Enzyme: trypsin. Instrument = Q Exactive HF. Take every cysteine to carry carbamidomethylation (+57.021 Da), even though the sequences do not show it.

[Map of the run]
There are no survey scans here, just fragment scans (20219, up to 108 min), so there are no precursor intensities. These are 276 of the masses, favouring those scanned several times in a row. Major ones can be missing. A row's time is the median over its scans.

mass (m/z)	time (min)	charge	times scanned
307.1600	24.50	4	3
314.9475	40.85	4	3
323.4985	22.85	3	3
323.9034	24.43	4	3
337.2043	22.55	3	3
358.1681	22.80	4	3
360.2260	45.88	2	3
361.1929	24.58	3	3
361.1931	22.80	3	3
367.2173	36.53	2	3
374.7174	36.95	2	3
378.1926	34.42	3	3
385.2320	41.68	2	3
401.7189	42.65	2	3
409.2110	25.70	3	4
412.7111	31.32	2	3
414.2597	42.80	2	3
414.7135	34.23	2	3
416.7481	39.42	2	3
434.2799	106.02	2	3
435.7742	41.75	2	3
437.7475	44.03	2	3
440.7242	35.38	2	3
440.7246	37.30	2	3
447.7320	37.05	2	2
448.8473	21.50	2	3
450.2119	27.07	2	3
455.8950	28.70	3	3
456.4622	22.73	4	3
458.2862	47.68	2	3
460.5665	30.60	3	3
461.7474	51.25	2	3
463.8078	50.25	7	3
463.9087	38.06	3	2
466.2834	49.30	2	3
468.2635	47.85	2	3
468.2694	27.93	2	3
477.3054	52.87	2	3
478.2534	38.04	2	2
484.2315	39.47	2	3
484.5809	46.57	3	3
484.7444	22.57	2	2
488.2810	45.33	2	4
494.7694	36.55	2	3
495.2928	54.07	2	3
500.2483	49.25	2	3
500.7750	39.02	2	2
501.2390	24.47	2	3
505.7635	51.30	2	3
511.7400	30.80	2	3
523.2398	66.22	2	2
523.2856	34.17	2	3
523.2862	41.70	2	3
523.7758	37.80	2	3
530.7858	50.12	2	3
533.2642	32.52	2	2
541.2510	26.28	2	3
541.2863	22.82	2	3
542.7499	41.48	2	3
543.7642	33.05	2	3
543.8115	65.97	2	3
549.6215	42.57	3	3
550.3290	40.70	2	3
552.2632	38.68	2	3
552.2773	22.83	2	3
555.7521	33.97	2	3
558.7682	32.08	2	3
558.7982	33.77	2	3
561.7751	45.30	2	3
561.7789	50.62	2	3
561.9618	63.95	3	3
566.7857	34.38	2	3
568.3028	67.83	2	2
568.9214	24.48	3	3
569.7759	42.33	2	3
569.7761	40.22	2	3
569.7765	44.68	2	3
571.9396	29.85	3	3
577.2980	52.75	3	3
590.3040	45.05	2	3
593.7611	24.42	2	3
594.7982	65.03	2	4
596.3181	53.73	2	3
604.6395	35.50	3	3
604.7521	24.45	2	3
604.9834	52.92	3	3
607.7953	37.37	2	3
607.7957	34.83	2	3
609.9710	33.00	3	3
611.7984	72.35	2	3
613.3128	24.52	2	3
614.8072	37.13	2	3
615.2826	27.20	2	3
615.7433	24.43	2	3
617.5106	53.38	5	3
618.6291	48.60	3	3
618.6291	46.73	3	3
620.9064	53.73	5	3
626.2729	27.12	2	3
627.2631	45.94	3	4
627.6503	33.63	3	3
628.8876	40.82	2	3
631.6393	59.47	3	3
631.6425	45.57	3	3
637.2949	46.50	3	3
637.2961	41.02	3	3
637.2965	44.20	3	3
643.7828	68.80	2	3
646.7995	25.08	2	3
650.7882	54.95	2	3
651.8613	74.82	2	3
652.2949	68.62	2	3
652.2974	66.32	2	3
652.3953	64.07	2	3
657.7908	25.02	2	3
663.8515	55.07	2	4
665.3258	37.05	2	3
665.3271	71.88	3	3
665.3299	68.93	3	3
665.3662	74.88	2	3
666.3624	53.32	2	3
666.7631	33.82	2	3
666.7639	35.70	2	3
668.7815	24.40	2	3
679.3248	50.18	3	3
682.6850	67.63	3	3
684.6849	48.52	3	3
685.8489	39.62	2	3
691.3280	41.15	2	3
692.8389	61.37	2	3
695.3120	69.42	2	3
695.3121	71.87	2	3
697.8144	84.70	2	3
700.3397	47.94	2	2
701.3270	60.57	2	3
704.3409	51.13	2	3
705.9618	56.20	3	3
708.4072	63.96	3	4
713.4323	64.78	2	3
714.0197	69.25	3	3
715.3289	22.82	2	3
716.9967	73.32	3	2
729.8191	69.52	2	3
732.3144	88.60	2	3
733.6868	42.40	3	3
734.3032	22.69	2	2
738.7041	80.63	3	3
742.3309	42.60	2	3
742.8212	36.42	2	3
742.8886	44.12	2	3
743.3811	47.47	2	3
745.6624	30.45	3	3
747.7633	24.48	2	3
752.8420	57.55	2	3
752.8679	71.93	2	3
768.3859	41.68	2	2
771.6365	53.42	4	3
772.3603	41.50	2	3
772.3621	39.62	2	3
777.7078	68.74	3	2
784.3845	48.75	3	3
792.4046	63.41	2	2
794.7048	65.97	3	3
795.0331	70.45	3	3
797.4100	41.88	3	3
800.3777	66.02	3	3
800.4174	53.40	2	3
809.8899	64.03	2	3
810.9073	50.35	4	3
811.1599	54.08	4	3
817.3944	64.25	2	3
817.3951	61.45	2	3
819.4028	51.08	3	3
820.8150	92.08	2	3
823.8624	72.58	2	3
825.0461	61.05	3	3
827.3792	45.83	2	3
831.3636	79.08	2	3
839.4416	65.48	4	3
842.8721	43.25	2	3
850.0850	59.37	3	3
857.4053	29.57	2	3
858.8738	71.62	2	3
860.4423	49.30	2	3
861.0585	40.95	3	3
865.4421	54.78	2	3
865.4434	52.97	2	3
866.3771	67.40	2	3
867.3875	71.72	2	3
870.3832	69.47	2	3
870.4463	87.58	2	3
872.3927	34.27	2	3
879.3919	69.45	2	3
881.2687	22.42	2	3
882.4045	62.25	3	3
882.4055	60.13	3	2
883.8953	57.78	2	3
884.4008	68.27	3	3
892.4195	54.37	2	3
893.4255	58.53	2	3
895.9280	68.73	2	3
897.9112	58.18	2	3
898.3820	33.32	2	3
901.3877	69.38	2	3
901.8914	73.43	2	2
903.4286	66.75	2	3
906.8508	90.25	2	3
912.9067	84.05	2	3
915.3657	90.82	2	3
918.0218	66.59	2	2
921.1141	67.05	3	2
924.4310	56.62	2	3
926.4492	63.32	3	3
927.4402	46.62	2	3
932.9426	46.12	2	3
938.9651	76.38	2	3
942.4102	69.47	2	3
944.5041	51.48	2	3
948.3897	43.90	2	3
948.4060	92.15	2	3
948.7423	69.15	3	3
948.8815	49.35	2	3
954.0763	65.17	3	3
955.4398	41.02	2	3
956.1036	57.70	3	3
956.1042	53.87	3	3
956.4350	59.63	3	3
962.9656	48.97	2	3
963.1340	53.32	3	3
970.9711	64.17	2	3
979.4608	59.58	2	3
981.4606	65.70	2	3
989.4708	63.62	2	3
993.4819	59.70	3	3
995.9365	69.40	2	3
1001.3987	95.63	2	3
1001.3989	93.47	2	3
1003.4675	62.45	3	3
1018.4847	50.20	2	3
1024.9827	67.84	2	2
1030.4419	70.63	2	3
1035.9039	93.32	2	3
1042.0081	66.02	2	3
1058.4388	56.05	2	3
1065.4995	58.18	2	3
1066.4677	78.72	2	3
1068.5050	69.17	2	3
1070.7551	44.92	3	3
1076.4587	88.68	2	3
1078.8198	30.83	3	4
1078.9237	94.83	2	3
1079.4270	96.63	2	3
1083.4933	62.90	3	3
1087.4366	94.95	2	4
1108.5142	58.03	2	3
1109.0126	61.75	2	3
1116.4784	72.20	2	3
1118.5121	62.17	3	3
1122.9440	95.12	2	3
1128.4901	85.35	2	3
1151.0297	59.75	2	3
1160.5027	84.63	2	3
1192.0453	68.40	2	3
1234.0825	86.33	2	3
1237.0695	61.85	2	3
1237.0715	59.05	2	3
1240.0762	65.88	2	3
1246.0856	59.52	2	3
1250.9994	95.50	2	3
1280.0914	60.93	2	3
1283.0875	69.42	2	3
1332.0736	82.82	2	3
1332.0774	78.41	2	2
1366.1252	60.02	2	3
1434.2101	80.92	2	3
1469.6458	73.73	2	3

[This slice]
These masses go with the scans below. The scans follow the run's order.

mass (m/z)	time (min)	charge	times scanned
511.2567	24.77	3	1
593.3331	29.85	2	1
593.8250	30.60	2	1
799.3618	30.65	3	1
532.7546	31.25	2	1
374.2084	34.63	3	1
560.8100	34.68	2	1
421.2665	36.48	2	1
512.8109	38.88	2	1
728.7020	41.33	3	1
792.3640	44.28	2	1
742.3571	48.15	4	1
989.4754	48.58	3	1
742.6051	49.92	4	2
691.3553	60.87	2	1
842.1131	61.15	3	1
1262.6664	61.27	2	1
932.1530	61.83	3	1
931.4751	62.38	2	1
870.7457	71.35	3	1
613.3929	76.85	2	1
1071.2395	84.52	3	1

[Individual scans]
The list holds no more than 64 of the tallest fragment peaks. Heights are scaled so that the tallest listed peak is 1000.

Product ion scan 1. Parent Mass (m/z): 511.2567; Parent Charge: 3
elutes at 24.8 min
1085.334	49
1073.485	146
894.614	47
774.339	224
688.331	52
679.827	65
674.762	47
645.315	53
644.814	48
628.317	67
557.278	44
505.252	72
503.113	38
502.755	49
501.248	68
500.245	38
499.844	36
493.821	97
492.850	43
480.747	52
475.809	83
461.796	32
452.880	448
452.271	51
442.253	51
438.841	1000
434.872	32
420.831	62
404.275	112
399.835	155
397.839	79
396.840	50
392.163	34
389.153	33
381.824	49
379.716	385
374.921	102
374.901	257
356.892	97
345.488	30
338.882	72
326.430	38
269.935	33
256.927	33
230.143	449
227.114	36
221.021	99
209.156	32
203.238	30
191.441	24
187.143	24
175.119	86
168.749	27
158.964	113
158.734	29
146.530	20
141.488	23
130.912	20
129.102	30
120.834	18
Interpretation: SRQEASDLADQRR
Posterior probability: 0.99
Peak labels: 230.143 y3^2; 379.716 y6^2; 774.339 b7; 1073.485 b10; 175.119 y1; 505.252 parent-H2O^3; 628.317 y5-NH3; 645.315 y11^2 13C; 480.747 y8^2; 442.253 y3-NH3; 644.814 y11^2; 557.278 y4-NH3; 227.114 b2-NH3

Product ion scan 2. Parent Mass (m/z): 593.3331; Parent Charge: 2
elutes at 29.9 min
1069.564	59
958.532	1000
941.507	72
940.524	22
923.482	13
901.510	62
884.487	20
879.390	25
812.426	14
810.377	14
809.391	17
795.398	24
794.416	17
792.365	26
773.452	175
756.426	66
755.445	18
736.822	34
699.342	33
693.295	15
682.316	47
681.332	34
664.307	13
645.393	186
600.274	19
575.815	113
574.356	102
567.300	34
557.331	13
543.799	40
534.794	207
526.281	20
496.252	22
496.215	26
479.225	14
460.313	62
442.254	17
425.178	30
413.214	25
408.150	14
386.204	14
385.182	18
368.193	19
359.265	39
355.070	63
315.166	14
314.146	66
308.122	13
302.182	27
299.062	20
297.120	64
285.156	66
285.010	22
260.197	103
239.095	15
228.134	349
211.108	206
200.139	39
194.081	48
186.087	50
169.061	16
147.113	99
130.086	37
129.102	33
Interpretation: VQGQQANTVIK
Posterior probability: 0.99
Peak labels: 958.532 y9; 228.134 b2; 534.794 y10-H2O^2; 211.108 b2-NH3; 645.393 y6; 773.452 y7; 260.197 y2; 574.356 y5; 147.113 y1; 941.507 y9-NH3; 314.146 internal QGQ; 756.426 y7-NH3; 285.156 b3; 901.510 y8; 460.313 y4; 1069.564 y10-NH3; 186.087 internal QG; 543.799 y10^2; 200.139 a2; 359.265 y3; 130.086 y1-NH3; 129.102 y1-H2O; 413.214 b4; 940.524 y9-H2O; 884.487 y8-NH3; 755.445 y7-H2O; 385.182 internal GQQA; 442.254 y8-H2O^2; 809.391 b8-H2O; 386.204 internal ANTV; 315.166 internal NTV; 810.377 b8-NH3; 557.331 y5-NH3

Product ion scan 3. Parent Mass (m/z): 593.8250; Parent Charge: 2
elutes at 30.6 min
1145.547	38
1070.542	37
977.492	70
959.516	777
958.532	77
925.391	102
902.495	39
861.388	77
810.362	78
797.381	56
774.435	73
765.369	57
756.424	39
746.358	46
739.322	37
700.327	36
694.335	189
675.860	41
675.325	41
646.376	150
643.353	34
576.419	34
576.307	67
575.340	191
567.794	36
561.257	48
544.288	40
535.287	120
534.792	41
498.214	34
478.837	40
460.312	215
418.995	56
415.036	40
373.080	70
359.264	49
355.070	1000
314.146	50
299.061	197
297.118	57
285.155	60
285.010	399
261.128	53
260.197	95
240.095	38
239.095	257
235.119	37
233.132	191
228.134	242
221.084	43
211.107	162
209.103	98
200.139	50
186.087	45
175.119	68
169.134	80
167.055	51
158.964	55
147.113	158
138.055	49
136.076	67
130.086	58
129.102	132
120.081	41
Compared with scan 2, the neutral mass is about 0.98 Da heavier. Recurring here: scan 2's b2, b3, y1, y2, y3 and y4. Moved by the same mass: that scan's y5 to 575.340, y6 to 646.376, y7 to 774.435, y8 to 902.495, y9 to 959.516.
Interpretation: VQGQQAN[Deamidated]TVIK
Posterior probability: 0.99
Peak labels: 959.516 y9; 228.134 b2; 460.312 y4; 575.340 y5; 211.107 b2-NH3; 147.113 y1; 646.376 y6; 129.102 y1-H2O; 535.287 y10-H2O^2; 260.197 y2; 774.435 y7; 285.155 b3; 130.086 y1-NH3; 314.146 internal QGQ; 200.139 a2; 359.264 y3; 544.288 y10^2; 756.424 y7-H2O; 902.495 y8; 1070.542 y10-NH3

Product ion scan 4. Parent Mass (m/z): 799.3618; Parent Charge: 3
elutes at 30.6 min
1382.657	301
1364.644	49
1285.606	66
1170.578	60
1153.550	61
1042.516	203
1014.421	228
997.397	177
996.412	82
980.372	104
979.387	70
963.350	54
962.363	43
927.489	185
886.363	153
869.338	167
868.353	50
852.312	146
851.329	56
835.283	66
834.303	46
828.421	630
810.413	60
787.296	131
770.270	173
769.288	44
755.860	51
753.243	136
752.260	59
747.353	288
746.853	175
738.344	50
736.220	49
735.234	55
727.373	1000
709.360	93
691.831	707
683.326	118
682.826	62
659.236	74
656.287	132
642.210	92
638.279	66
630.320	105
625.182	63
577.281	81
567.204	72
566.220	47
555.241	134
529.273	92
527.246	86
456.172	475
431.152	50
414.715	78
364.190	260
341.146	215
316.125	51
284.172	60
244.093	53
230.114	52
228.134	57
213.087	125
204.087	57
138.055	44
Interpretation: SGGNDNNQVQPDQDVTPTSGTHK
Posterior probability: 0.99
Peak labels: 727.373 y7; 691.831 y13^2; 828.421 y8; 456.172 internal PDQD; 1382.657 y13; 747.353 y14-NH3^2; 364.190 y7^2; 1014.421 b10; 341.146 internal QPD; 1042.516 y10; 927.489 y9; 997.397 b10-NH3; 746.853 y14-H2O^2; 770.270 b8-NH3; 869.338 b9-NH3; 886.363 b9; 555.241 internal PDQDV; 656.287 internal PDQDVT; 787.296 b8; 213.087 internal PD; 630.320 y6; 709.360 y7-H2O; 642.210 b7-NH3; 529.273 y5; 996.412 b10-H2O; 577.281 y11-NH3^2; 414.715 y8^2; 659.236 b7; 1285.606 y12; 682.826 y13-H2O^2; 1153.550 y11-NH3; 810.413 y8-H2O; 1170.578 y11; 284.172 y2; 228.134 internal QV; 244.093 internal DQ; 755.860 y14^2; 316.125 b4; 868.353 b9-H2O; 431.152 b5; 1364.644 y13-H2O; 769.288 b8-H2O

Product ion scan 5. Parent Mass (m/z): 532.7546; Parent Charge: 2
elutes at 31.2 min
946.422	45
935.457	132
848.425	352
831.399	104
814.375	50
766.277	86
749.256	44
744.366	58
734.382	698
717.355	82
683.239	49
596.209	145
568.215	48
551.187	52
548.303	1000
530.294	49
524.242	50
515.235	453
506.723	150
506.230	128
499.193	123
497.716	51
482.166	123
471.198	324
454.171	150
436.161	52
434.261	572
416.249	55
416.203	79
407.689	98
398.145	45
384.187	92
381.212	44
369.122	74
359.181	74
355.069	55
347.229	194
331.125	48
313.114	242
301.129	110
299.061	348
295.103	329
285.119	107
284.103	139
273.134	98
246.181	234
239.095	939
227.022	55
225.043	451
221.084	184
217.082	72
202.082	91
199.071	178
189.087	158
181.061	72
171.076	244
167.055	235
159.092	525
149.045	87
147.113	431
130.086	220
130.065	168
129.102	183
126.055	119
Interpretation: ESNWNSTVK
Posterior probability: 0.99
Peak labels: 548.303 y5; 734.382 y6; 434.261 y4; 159.092 imm. W; 147.113 y1; 848.425 y7; 313.114 b3-H2O; 246.181 y2; 130.086 y1-NH3; 347.229 y3; 129.102 y1-H2O; 199.071 b2-H2O; 189.087 a2; 935.457 y8; 499.193 b4-H2O; 301.129 internal NW; 831.399 y7-NH3; 273.134 internal NW-CO; 202.082 internal SN; 717.355 y6-NH3; 416.203 y7-NH3^2; 359.181 y6-NH3^2; 217.082 b2; 416.249 y4-H2O; 524.242 parent-NH3^2; 530.294 y5-H2O; 331.125 b3

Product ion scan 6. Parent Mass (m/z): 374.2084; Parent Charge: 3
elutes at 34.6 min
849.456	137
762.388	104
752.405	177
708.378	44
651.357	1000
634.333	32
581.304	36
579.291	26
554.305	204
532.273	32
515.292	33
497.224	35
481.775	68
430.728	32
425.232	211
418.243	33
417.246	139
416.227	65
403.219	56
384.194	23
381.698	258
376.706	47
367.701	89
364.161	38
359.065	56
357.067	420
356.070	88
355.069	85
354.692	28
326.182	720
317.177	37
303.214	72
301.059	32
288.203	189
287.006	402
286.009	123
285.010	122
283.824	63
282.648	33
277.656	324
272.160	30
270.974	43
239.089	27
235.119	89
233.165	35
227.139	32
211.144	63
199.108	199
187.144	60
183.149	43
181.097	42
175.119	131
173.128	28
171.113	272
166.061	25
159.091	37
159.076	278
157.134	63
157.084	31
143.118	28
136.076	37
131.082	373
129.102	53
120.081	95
Interpretation: SALPTPHEIR
Posterior probability: 0.99
Peak labels: 651.357 y5; 326.182 y5^2; 131.082 a2; 277.656 y4^2; 159.076 b2; 171.113 internal PT-CO; 425.232 y7^2; 554.305 y4; 199.108 internal PT; 288.203 y2; 752.405 y6; 417.246 y3; 849.456 y7; 175.119 y1; 235.119 internal PH; 367.701 y6-H2O^2; 481.775 y8^2; 416.227 y7-H2O^2; 211.144 internal LP; 283.824 y7^3; 376.706 y6^2; 183.149 internal LP-CO; 181.097 internal PT-H2O; 364.161 internal PHE; 317.177 y5-H2O^2; 634.333 y5-NH3; 272.160 b3

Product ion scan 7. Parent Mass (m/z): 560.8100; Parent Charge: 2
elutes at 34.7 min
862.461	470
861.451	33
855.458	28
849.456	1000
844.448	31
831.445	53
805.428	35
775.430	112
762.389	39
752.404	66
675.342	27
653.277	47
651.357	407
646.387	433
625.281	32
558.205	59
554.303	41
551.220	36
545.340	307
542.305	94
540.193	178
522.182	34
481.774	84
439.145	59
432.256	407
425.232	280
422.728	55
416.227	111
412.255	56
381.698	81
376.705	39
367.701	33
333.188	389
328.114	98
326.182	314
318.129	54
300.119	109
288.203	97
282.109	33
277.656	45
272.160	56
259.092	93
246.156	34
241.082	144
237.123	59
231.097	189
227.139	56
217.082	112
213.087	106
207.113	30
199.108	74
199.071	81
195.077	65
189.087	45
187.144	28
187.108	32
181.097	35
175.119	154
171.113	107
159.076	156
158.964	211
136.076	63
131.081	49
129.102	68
Same neutral mass as scan 6, in a different charge state and at about the same time. Shared peaks include that scan's y4, y5, y5^2, y6, y6^2, y7, y7^2 and y8^2.
Interpretation: SALPTPHEIR
Posterior probability: 0.99
Peak labels: 849.456 y7; 651.357 y5; 326.182 y5^2; 425.232 y7^2; 159.076 b2; 175.119 y1; 416.227 y7-H2O^2; 288.203 y2; 481.774 y8^2; 752.404 y6; 272.160 b3; 831.445 y7-H2O; 131.081 a2; 554.303 y4; 376.705 y6^2; 367.701 y6-H2O^2; 675.342 internal PTPHEI

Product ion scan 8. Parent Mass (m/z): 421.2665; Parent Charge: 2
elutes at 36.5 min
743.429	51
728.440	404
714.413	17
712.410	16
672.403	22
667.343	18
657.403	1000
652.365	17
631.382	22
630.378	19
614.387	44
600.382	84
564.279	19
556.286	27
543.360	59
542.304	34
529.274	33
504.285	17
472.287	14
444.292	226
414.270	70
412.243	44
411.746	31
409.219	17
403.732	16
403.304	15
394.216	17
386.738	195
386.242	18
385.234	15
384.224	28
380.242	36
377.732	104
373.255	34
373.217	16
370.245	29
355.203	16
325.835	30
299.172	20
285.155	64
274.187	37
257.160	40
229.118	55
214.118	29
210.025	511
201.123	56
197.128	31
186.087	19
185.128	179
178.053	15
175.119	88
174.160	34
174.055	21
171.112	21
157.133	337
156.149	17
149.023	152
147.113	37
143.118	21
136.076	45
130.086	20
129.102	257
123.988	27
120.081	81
Interpretation: LAGGVAVVR
Posterior probability: 0.99
Peak labels: 657.403 y7; 728.440 y8; 157.133 a2; 444.292 y4; 185.128 b2; 175.119 y1; 600.382 y6; 285.155 internal AGGV; 543.360 y5; 257.160 y2-NH3; 274.187 y2; 373.255 y3; 214.118 internal GGV; 143.118 internal VA-CO; 171.112 internal VA; 299.172 b4; 186.087 internal AGG

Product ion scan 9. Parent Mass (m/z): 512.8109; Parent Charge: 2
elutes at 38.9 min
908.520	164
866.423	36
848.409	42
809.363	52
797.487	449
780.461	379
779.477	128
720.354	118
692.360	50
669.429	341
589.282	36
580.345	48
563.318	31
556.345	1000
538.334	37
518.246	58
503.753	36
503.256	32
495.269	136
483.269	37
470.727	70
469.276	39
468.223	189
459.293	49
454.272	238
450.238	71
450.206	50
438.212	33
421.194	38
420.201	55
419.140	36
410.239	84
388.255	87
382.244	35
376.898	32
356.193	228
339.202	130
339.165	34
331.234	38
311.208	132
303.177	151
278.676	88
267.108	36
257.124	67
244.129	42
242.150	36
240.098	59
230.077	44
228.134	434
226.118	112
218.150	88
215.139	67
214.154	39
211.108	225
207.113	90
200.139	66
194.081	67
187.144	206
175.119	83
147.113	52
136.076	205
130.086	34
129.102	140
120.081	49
Interpretation: VQQLPAGIAK
Posterior probability: 0.99
Peak labels: 556.345 y6; 797.487 y8; 228.134 b2; 780.461 y8-NH3; 669.429 y7; 356.193 b3; 211.108 b2-NH3; 908.520 y9-NH3; 129.102 y1-H2O; 339.202 internal QLP; 226.118 internal PAG; 218.150 y2; 278.676 y6^2; 388.255 y4; 410.239 internal QLPA; 257.124 internal QQ; 200.139 a2; 147.113 y1; 459.293 y5; 214.154 internal QL-CO; 469.276 b4; 331.234 y3; 242.150 internal QL; 130.086 y1-NH3; 339.165 b3-NH3

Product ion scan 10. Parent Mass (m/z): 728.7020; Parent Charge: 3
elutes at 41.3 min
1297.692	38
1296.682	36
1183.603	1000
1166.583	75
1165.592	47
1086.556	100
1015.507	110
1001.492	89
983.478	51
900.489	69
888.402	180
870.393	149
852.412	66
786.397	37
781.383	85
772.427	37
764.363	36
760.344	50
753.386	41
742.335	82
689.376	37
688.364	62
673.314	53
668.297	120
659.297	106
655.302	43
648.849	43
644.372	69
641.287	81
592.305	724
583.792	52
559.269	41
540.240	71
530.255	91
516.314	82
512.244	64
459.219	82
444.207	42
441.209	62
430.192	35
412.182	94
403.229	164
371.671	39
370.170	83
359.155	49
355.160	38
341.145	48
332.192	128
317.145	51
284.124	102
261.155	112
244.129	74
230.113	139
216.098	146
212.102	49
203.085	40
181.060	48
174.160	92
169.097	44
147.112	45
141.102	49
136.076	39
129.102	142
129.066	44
Interpretation: SQTAAAETQIPADQQQIAANK
Posterior probability: 0.99
Peak labels: 1183.603 y11; 592.305 y11^2; 888.402 b9; 403.229 y4; 870.393 b9-H2O; 216.098 b2; 129.102 y1-H2O; 230.113 internal QT; 332.192 y3; 668.297 internal PADQQQ; 261.155 y2; 1015.507 y9; 659.297 b7; 284.124 internal PAD; 1086.556 y10; 412.182 internal PADQ; 530.255 b6; 1001.492 b10; 370.170 b4-H2O; 459.219 b5; 516.314 y5; 742.335 b8-H2O; 641.287 b7-H2O; 1166.583 y11-NH3; 244.129 y2-NH3; 540.240 internal PADQQ; 900.489 y8; 644.372 y6; 512.244 b6-H2O; 441.209 b5-H2O; 583.792 y11-NH3^2; 317.145 b3; 983.478 b10-H2O; 760.344 b8; 359.155 internal ETQ; 212.102 internal QT-H2O; 141.102 internal PA-CO; 341.145 internal ETQ-H2O; 1165.592 y11-H2O; 147.112 y1; 169.097 internal PA; 648.849 y12^2; 1297.692 y12 13C; 772.427 y7; 1296.682 y12; 430.192 internal AETQ

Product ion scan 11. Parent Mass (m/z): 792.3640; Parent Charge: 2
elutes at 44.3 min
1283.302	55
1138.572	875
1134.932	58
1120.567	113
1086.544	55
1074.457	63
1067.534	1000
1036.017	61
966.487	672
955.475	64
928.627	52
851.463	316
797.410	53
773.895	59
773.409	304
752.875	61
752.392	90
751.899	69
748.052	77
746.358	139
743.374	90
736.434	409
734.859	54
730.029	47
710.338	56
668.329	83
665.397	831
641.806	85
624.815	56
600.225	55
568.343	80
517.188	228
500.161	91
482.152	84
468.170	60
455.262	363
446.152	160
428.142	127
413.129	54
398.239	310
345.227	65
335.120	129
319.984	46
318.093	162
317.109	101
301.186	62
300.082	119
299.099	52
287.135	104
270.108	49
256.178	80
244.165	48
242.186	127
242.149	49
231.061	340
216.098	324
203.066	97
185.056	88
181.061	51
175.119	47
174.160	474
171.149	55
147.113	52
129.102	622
Interpretation: DDSQATDDAPLGPGPK
Posterior probability: 0.99
Peak labels: 1067.534 y11; 1138.572 y12; 665.397 y7; 966.487 y10; 129.102 y1-H2O; 736.434 y8; 455.262 y5; 231.061 b2; 216.098 internal SQ; 851.463 y9; 398.239 y4; 517.188 b5; 318.093 b3; 446.152 b4; 428.142 b4-H2O; 300.082 b3-H2O; 1120.567 y12-H2O; 287.135 internal SQA; 203.066 a2; 500.161 b5-NH3; 668.329 y14-H2O^2; 568.343 y6; 301.186 y3; 624.815 y13-H2O^2; 600.225 b6-H2O; 147.113 y1; 244.165 y2

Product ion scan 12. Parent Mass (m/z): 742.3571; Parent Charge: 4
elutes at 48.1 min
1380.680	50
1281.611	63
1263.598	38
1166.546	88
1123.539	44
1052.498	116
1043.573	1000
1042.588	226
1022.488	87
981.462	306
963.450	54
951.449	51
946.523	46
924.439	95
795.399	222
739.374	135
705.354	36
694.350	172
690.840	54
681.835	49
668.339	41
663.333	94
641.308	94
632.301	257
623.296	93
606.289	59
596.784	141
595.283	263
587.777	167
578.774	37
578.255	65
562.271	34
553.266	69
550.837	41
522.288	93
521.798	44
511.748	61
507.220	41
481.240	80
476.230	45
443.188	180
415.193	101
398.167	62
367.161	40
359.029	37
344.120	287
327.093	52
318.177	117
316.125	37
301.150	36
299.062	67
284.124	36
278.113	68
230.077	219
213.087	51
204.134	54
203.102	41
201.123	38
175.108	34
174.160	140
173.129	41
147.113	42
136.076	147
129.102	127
Interpretation: TTTIHNAPDATSAVVGTYNAGETVNYNGK
Posterior probability: 0.99
Peak labels: 981.462 y9; 595.283 y5; 632.301 b13-H2O^2; 795.399 y7; 694.350 y6; 136.076 imm. Y; 596.784 b12-H2O^2; 739.374 b7; 129.102 y1-H2O; 318.177 y3; 1052.498 y10; 924.439 y8; 641.308 b13^2; 1166.546 y11; 1022.488 b10; 481.240 y4; 553.266 b11-H2O^2; 278.113 internal YN; 578.255 y5-NH3; 1281.611 b13; 398.167 internal NAPD; 511.748 b10^2; 204.134 y2; 690.840 b14^2; 963.450 y9-H2O; 951.449 b9; 213.087 internal PD; 1380.680 b14; 681.835 b14-H2O^2; 476.230 b9^2; 1123.539 b11; 147.113 y1; 668.339 b6; 173.129 internal TV-CO; 203.102 b2; 201.123 internal TV; 1263.598 b13-H2O; 284.124 internal APD; 301.150 y3-NH3; 562.271 b11^2; 175.108 a2

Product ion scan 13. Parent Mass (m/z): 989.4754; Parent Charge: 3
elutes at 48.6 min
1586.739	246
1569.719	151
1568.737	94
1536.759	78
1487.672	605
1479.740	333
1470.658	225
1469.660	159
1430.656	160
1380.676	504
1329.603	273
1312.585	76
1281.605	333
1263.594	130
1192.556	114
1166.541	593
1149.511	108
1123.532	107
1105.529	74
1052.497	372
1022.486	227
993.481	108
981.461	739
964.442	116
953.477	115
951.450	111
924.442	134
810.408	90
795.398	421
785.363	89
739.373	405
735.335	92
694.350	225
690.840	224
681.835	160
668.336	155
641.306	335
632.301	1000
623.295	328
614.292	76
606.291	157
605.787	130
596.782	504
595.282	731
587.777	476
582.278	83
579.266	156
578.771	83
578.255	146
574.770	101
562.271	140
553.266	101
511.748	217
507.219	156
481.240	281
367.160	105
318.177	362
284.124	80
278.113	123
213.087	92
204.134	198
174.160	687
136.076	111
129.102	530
Same neutral mass as scan 12, at another charge and at about the same time. Recurring here: scan 12's y4, y5, y6, y7, y8, y9, y10 and y11.
Interpretation: TTTIHNAPDATSAVVGTYNAGETVNYNGK
Posterior probability: 0.99
Peak labels: 632.301 b13-H2O^2; 981.461 y9; 595.282 y5; 1487.672 y14; 1166.541 y11; 129.102 y1-H2O; 596.782 b12-H2O^2; 1380.676 b14; 795.398 y7; 739.373 b7; 1052.497 y10; 318.177 y3; 641.306 b13^2; 1479.740 b15; 1281.605 b13; 481.240 y4; 1329.603 y12; 1586.739 y15; 1022.486 b10; 694.350 y6; 1470.658 y14-NH3; 690.840 b14^2; 511.748 b10^2; 204.134 y2; 681.835 b14-H2O^2; 1430.656 y13; 1469.660 y14-H2O; 606.291 b12^2 13C; 668.336 b6; 1569.719 y15-NH3; 578.255 y5-NH3; 562.271 b11^2; 924.442 y8; 605.787 b12^2; 1263.594 b13-H2O; 278.113 internal YN; 964.442 y9-NH3; 1192.556 b12-H2O; 136.076 imm. Y; 951.450 b9; 1149.511 y11-NH3; 993.481 b20^2; 1123.532 b11; 574.770 y11-H2O^2; 553.266 b11-H2O^2; 1568.737 y15-H2O; 213.087 internal PD; 735.335 y14-H2O^2; 810.408 b17-H2O^2; 785.363 y15-NH3^2; 284.124 internal APD; 1536.759 b16; 1312.585 y12-NH3; 1105.529 b11-H2O

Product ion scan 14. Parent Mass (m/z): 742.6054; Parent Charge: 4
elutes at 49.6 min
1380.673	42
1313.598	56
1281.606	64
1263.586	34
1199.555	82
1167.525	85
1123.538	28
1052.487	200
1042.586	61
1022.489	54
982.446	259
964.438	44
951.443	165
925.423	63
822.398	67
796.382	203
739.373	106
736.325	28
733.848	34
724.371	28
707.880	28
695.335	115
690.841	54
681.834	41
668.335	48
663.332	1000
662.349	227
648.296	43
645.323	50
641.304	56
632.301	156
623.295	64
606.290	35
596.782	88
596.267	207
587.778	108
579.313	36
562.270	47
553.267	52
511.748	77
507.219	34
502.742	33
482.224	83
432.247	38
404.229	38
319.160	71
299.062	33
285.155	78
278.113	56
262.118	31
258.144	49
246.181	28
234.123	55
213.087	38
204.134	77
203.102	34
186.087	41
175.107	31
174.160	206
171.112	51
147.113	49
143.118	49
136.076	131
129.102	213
Compared with scan 13, this peptide measures about 0.99 Da heavier. Shared peaks include scan 13's b10^2, b11, b11^2, b13, b13^2, b14, b14^2 and y2. Shifted by that mass: that scan's y3 to 319.160, y4 to 482.224, y5 to 596.267, y6 to 695.335, y7 to 796.382.
Interpretation: TTTIHNAPDATSAVVGTYNAGETVNYN[Deamidated]GK
Posterior probability: 0.99
Peak labels: 982.446 y9; 129.102 y1-H2O; 596.267 y5; 796.382 y7; 951.443 b9; 632.301 b13-H2O^2; 136.076 imm. Y; 695.335 y6; 739.373 b7; 596.782 b12-H2O^2; 1167.525 y11; 482.224 y4; 204.134 y2; 511.748 b10^2; 319.160 y3; 1281.606 b13; 925.423 y8; 641.304 b13^2; 278.113 internal YN; 1022.489 b10; 690.841 b14^2; 553.267 b11-H2O^2; 171.112 internal AV; 147.113 y1; 258.144 internal SAV; 143.118 internal AV-CO; 668.335 b6; 562.270 b11^2; 964.438 y9-H2O; 1380.673 b14; 681.834 b14-H2O^2; 186.087 internal NA; 213.087 internal PD; 1263.586 b13-H2O; 203.102 b2; 502.742 b10-H2O^2; 175.107 a2; 1123.538 b11; 736.325 y14-NH3^2

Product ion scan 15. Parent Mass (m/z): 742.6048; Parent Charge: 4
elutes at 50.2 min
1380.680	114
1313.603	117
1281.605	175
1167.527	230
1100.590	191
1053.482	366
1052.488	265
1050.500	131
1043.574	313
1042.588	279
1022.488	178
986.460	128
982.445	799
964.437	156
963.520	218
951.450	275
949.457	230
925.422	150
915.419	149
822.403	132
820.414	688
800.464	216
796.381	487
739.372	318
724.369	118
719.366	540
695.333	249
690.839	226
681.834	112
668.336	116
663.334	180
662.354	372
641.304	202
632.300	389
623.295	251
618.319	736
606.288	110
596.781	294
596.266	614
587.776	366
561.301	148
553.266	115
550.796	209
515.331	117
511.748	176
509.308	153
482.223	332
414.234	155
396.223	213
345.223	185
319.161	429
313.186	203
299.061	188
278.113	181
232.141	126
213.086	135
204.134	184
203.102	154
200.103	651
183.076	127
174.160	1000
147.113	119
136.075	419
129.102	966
The same precursor as scan 14. Shared peaks include scan 14's y3, y4, y5, y6, y7, y8, y9 and y11.
Interpretation: TTTIHNAPDATSAVVGTYNAGETVNYN[Deamidated]GK
Posterior probability: 0.98
Peak labels: 129.102 y1-H2O; 982.445 y9; 596.266 y5; 796.381 y7; 319.161 y3; 136.075 imm. Y; 632.300 b13-H2O^2; 1053.482 y10; 482.223 y4; 739.372 b7; 596.781 b12-H2O^2; 951.450 b9; 695.333 y6; 1167.527 y11; 949.457 b19-NH3^2; 690.839 b14^2; 641.304 b13^2; 204.134 y2; 278.113 internal YN; 1022.488 b10; 511.748 b10^2; 1281.605 b13; 964.437 y9-H2O; 203.102 b2; 925.422 y8; 213.086 internal PD; 147.113 y1; 668.336 b6; 553.266 b11-H2O^2; 1380.680 b14; 681.834 b14-H2O^2

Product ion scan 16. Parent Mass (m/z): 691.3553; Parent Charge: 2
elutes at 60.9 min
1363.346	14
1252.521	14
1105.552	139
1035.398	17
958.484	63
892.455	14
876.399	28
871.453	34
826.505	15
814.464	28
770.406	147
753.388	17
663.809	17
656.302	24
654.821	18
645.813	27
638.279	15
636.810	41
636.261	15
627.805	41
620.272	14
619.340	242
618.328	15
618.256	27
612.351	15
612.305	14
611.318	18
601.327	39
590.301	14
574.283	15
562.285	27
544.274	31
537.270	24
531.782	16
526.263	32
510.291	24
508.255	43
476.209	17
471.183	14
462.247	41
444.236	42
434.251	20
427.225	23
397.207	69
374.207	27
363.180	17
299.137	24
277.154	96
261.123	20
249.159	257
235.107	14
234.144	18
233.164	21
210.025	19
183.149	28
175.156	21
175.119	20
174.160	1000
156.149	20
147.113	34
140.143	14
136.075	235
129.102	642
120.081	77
Interpretation: YLFSTPYIYSK
Posterior probability: 0.99
Peak labels: 129.102 y1-H2O; 249.159 a2; 136.075 imm. Y; 770.406 y6; 1105.552 y9; 277.154 b2; 120.081 imm. F; 397.207 y3; 958.484 y8; 147.113 y1; 871.453 y7; 544.274 y9-H2O^2; 374.207 internal PYI; 537.270 internal PYIY; 510.291 y4; 427.225 y7-H2O^2; 234.144 y2; 612.305 b5

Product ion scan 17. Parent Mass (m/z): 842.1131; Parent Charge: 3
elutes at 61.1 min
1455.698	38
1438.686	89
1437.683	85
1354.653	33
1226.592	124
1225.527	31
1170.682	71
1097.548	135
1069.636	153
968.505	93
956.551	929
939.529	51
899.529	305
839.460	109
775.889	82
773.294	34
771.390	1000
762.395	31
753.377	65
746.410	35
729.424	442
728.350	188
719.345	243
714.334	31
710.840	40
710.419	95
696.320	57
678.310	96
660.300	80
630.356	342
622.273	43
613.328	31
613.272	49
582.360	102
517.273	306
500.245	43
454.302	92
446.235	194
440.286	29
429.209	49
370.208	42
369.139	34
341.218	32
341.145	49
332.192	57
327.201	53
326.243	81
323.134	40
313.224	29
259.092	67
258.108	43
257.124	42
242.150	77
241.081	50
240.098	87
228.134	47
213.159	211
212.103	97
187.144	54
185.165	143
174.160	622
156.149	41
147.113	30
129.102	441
Interpretation: VILQQQEEEEQTIGGIVIANNAK
Posterior probability: 0.99
Peak labels: 771.390 y21^3; 956.551 y10; 729.424 y7; 129.102 y1-H2O; 630.356 y6; 517.273 y5; 899.529 y9; 213.159 b2; 446.235 y4; 1069.636 y11; 185.165 a2; 1097.548 b9; 1226.592 b10; 839.460 b7; 582.360 b5; 710.419 b6; 968.505 b8; 454.302 b4; 1438.686 b12-H2O 13C; 240.098 internal QE-H2O; 1437.683 b12-H2O; 326.243 b3; 242.150 internal LQ; 1170.682 y12; 259.092 internal EE; 332.192 y3; 327.201 internal GGIV; 939.529 y10-NH3; 241.081 internal EE-H2O; 429.209 y4-NH3; 228.134 internal IGG; 500.245 y5-NH3; 258.108 internal QE; 370.208 internal LQQ; 257.124 internal QQ; 1455.698 b12; 1354.653 b11; 341.218 internal IGGI; 613.328 y6-NH3; 147.113 y1

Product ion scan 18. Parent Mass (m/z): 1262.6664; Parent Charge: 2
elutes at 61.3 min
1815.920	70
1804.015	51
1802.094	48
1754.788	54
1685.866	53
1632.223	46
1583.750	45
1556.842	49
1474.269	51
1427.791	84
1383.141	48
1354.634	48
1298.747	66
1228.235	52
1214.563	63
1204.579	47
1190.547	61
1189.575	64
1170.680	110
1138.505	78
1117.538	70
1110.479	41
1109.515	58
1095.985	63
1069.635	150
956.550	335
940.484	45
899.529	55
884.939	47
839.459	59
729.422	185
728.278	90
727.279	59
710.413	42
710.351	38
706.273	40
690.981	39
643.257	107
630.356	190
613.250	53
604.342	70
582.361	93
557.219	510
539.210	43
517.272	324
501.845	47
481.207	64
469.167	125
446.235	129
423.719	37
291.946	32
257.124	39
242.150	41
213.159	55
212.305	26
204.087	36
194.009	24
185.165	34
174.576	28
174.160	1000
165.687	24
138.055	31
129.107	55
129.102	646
Same neutral mass as scan 17, in a different charge state and at about the same time. Recurring here: that scan's y4, y5, y6, y7, y9, y10, y11 and y12.
Interpretation: VILQQQEEEEQTIGGIVIANNAK
Posterior probability: 0.99
Peak labels: 129.102 y1-H2O; 956.550 y10; 517.272 y5; 630.356 y6; 729.422 y7; 1069.635 y11; 446.235 y4; 1170.680 y12; 582.361 b5; 1427.791 y14; 1298.747 y13; 839.459 b7; 213.159 b2; 899.529 y9; 1685.866 y16; 1354.634 b11; 710.413 b6; 185.165 a2

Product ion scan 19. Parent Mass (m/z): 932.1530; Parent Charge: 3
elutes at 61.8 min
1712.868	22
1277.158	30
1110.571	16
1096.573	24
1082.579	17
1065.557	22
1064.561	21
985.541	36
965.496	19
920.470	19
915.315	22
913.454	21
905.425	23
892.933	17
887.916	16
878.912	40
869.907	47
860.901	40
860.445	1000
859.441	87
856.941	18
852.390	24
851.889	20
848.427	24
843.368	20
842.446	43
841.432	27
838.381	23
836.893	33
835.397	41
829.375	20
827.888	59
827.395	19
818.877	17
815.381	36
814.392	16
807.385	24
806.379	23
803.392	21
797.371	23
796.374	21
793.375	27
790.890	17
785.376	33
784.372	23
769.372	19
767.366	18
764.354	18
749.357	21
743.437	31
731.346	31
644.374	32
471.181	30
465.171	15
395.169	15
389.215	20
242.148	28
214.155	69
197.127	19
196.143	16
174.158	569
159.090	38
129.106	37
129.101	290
Interpretation: QIFWVTAHVPTQSWQNQVNAQIAK
Posterior probability: 0.90
Peak labels: 129.101 y1-H2O; 214.155 a2; 159.090 imm. W; 985.541 y9; 644.374 y6; 743.437 y7; 1277.158 y22^2; 242.148 b2; 841.432 b14^2; 848.427 y15-NH3^2; 1096.573 y10-NH3; 1712.868 y15; 1065.557 b9-NH3; 1064.561 b9-H2O; 389.215 b3; 965.496 b8-H2O; 856.941 y15^2; 1082.579 b9; 1110.571 y20^2

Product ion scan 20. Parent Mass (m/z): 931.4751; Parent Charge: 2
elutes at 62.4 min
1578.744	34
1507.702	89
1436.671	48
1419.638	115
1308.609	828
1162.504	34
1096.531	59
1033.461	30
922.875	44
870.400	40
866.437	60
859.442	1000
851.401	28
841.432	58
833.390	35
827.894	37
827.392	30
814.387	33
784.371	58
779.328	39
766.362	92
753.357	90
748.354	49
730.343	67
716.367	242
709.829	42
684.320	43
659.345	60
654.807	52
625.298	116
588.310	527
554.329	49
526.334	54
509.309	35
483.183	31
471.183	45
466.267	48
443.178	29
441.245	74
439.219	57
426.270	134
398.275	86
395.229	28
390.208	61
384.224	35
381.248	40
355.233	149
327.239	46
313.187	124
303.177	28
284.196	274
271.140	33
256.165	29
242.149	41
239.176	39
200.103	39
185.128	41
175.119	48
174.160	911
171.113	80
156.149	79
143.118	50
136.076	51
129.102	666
Interpretation: GILAAQPDTEIQWYEK
Posterior probability: 0.90
Peak labels: 1308.609 y10; 129.102 y1-H2O; 284.196 b3; 355.233 b4; 426.270 b5; 625.298 y4; 1419.638 y11-NH3; 753.357 y5; 1507.702 y12; 398.275 a5; 171.113 b2; 866.437 y6; 1096.531 y8; 439.219 y3; 526.334 a6; 654.807 y10^2; 136.076 imm. Y; 143.118 a2; 554.329 b6; 1436.671 y11; 327.239 a4; 684.320 internal PDTEIQ; 709.829 y11-H2O^2; 384.224 internal LAAQ; 1578.744 y13; 271.140 internal AAQ; 443.178 internal PDTE; 256.165 internal LAA

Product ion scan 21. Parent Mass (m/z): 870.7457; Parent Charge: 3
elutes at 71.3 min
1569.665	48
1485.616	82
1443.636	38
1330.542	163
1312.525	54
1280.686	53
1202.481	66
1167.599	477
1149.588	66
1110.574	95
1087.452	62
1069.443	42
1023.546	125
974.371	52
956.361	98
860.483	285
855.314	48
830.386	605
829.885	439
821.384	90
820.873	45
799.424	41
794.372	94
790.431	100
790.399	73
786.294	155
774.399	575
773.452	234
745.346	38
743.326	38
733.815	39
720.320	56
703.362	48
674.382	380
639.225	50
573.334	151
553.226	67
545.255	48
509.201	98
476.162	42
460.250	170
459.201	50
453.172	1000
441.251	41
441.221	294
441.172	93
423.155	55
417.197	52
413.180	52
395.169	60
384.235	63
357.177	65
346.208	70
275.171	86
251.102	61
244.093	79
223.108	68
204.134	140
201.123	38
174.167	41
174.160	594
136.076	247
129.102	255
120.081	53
Interpretation: YSGDTDFSTLDQIGSYSVTINAAGK
Posterior probability: 0.99
Peak labels: 1167.599 y12; 674.382 y7; 860.483 y9; 129.102 y1-H2O; 136.076 imm. Y; 773.452 y8; 460.250 y5; 1330.542 b12; 786.294 b7; 573.334 y6; 204.134 y2; 1023.546 y10; 956.361 b9-H2O; 1110.574 y11; 275.171 y3; 244.093 internal DQ; 346.208 y4; 223.108 a2; 1149.588 y12-H2O; 1202.481 b11; 357.177 internal LDQ; 1087.452 b10; 251.102 b2; 423.155 b4; 1312.525 b12-H2O; 120.081 imm. F; 1280.686 y13; 417.197 internal STLD; 974.371 b9; 639.225 b6; 1569.665 b15-H2O; 855.314 b8-H2O; 1069.443 b10-H2O; 201.123 internal VT; 1443.636 b13

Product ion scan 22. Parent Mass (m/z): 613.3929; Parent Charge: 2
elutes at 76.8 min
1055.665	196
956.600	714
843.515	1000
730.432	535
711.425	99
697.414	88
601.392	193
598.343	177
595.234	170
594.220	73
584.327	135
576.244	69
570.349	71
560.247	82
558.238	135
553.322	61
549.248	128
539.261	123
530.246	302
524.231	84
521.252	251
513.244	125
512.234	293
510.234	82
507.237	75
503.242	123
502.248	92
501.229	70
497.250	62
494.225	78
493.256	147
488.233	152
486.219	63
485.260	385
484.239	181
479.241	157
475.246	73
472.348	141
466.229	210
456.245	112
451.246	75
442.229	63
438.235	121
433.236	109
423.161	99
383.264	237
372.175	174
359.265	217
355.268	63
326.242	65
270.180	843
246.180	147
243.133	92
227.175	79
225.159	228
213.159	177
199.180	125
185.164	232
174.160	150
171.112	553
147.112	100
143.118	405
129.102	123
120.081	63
Interpretation: GLVLIEELLVK
Posterior probability: 0.99
Peak labels: 843.515 y7; 270.180 b3; 956.600 y8; 171.112 b2; 730.432 y6; 143.118 a2; 485.260 internal LIEE; 383.264 b4; 185.164 internal LV-CO; 359.265 y3; 1055.665 y9; 601.392 y5; 213.159 internal LV; 372.175 internal IEE; 246.180 y2; 472.348 y4; 199.180 internal LI-CO; 129.102 y1-H2O; 147.112 y1; 243.133 internal IE; 227.175 internal LI; 326.242 internal LVL; 355.268 a4

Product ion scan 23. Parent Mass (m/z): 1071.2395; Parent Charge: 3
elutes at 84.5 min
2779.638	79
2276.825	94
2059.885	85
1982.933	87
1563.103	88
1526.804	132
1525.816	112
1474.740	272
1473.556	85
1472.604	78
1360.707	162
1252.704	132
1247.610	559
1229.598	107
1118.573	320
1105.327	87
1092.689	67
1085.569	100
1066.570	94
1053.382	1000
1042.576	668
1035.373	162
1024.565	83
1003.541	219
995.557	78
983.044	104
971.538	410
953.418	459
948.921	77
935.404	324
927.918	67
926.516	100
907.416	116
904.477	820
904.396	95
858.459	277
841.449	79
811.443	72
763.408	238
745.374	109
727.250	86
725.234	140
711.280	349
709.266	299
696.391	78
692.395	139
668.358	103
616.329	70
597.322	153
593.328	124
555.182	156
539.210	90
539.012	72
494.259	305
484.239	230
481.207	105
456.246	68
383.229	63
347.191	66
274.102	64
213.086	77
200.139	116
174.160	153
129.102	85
Interpretation: KDTGTIEIIAPLSGEIVNIEDVPDVVFAEK
Posterior probability: 0.99
Peak labels: 904.477 y8; 1042.576 b10; 1247.610 y11; 971.538 b9; 1118.573 y10; 494.259 y4; 858.459 b8; 1474.740 y13; 763.408 b15^2; 484.239 internal PLSGE; 1003.541 y9; 1360.707 y12; 597.322 internal PLSGEI; 692.395 y6; 1252.704 b12; 593.328 y5; 1525.816 b15; 745.374 b7; 1229.598 y11-H2O; 983.044 b19^2; 1085.569 y20^2; 926.516 b18^2; 129.102 y1-H2O; 1024.565 b10-H2O; 213.086 internal PD; 811.443 b16-NH3^2; 616.329 b6; 456.246 internal EIVN; 347.191 y3; 274.102 internal DTG

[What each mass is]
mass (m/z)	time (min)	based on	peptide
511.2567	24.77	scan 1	SRQEASDLADQRR
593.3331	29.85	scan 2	VQGQQANTVIK
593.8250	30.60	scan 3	VQGQQAN[Deamidated]TVIK
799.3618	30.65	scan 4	SGGNDNNQVQPDQDVTPTSGTHK
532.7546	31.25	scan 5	ESNWNSTVK
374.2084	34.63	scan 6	SALPTPHEIR
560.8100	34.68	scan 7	SALPTPHEIR
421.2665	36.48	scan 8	LAGGVAVVR
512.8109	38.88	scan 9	VQQLPAGIAK
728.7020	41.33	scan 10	SQTAAAETQIPADQQQIAANK
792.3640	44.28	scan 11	DDSQATDDAPLGPGPK
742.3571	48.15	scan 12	TTTIHNAPDATSAVVGTYNAGETVNYNGK
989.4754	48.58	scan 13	TTTIHNAPDATSAVVGTYNAGETVNYNGK
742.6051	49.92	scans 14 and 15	TTTIHNAPDATSAVVGTYNAGETVNYN[Deamidated]GK
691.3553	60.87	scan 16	YLFSTPYIYSK
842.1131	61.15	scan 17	VILQQQEEEEQTIGGIVIANNAK
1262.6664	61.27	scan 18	VILQQQEEEEQTIGGIVIANNAK
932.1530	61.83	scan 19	QIFWVTAHVPTQSWQNQVNAQIAK
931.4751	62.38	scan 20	GILAAQPDTEIQWYEK
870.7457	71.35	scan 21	YSGDTDFSTLDQIGSYSVTINAAGK
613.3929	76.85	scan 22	GLVLIEELLVK
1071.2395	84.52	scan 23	KDTGTIEIIAPLSGEIVNIEDVPDVVFAEK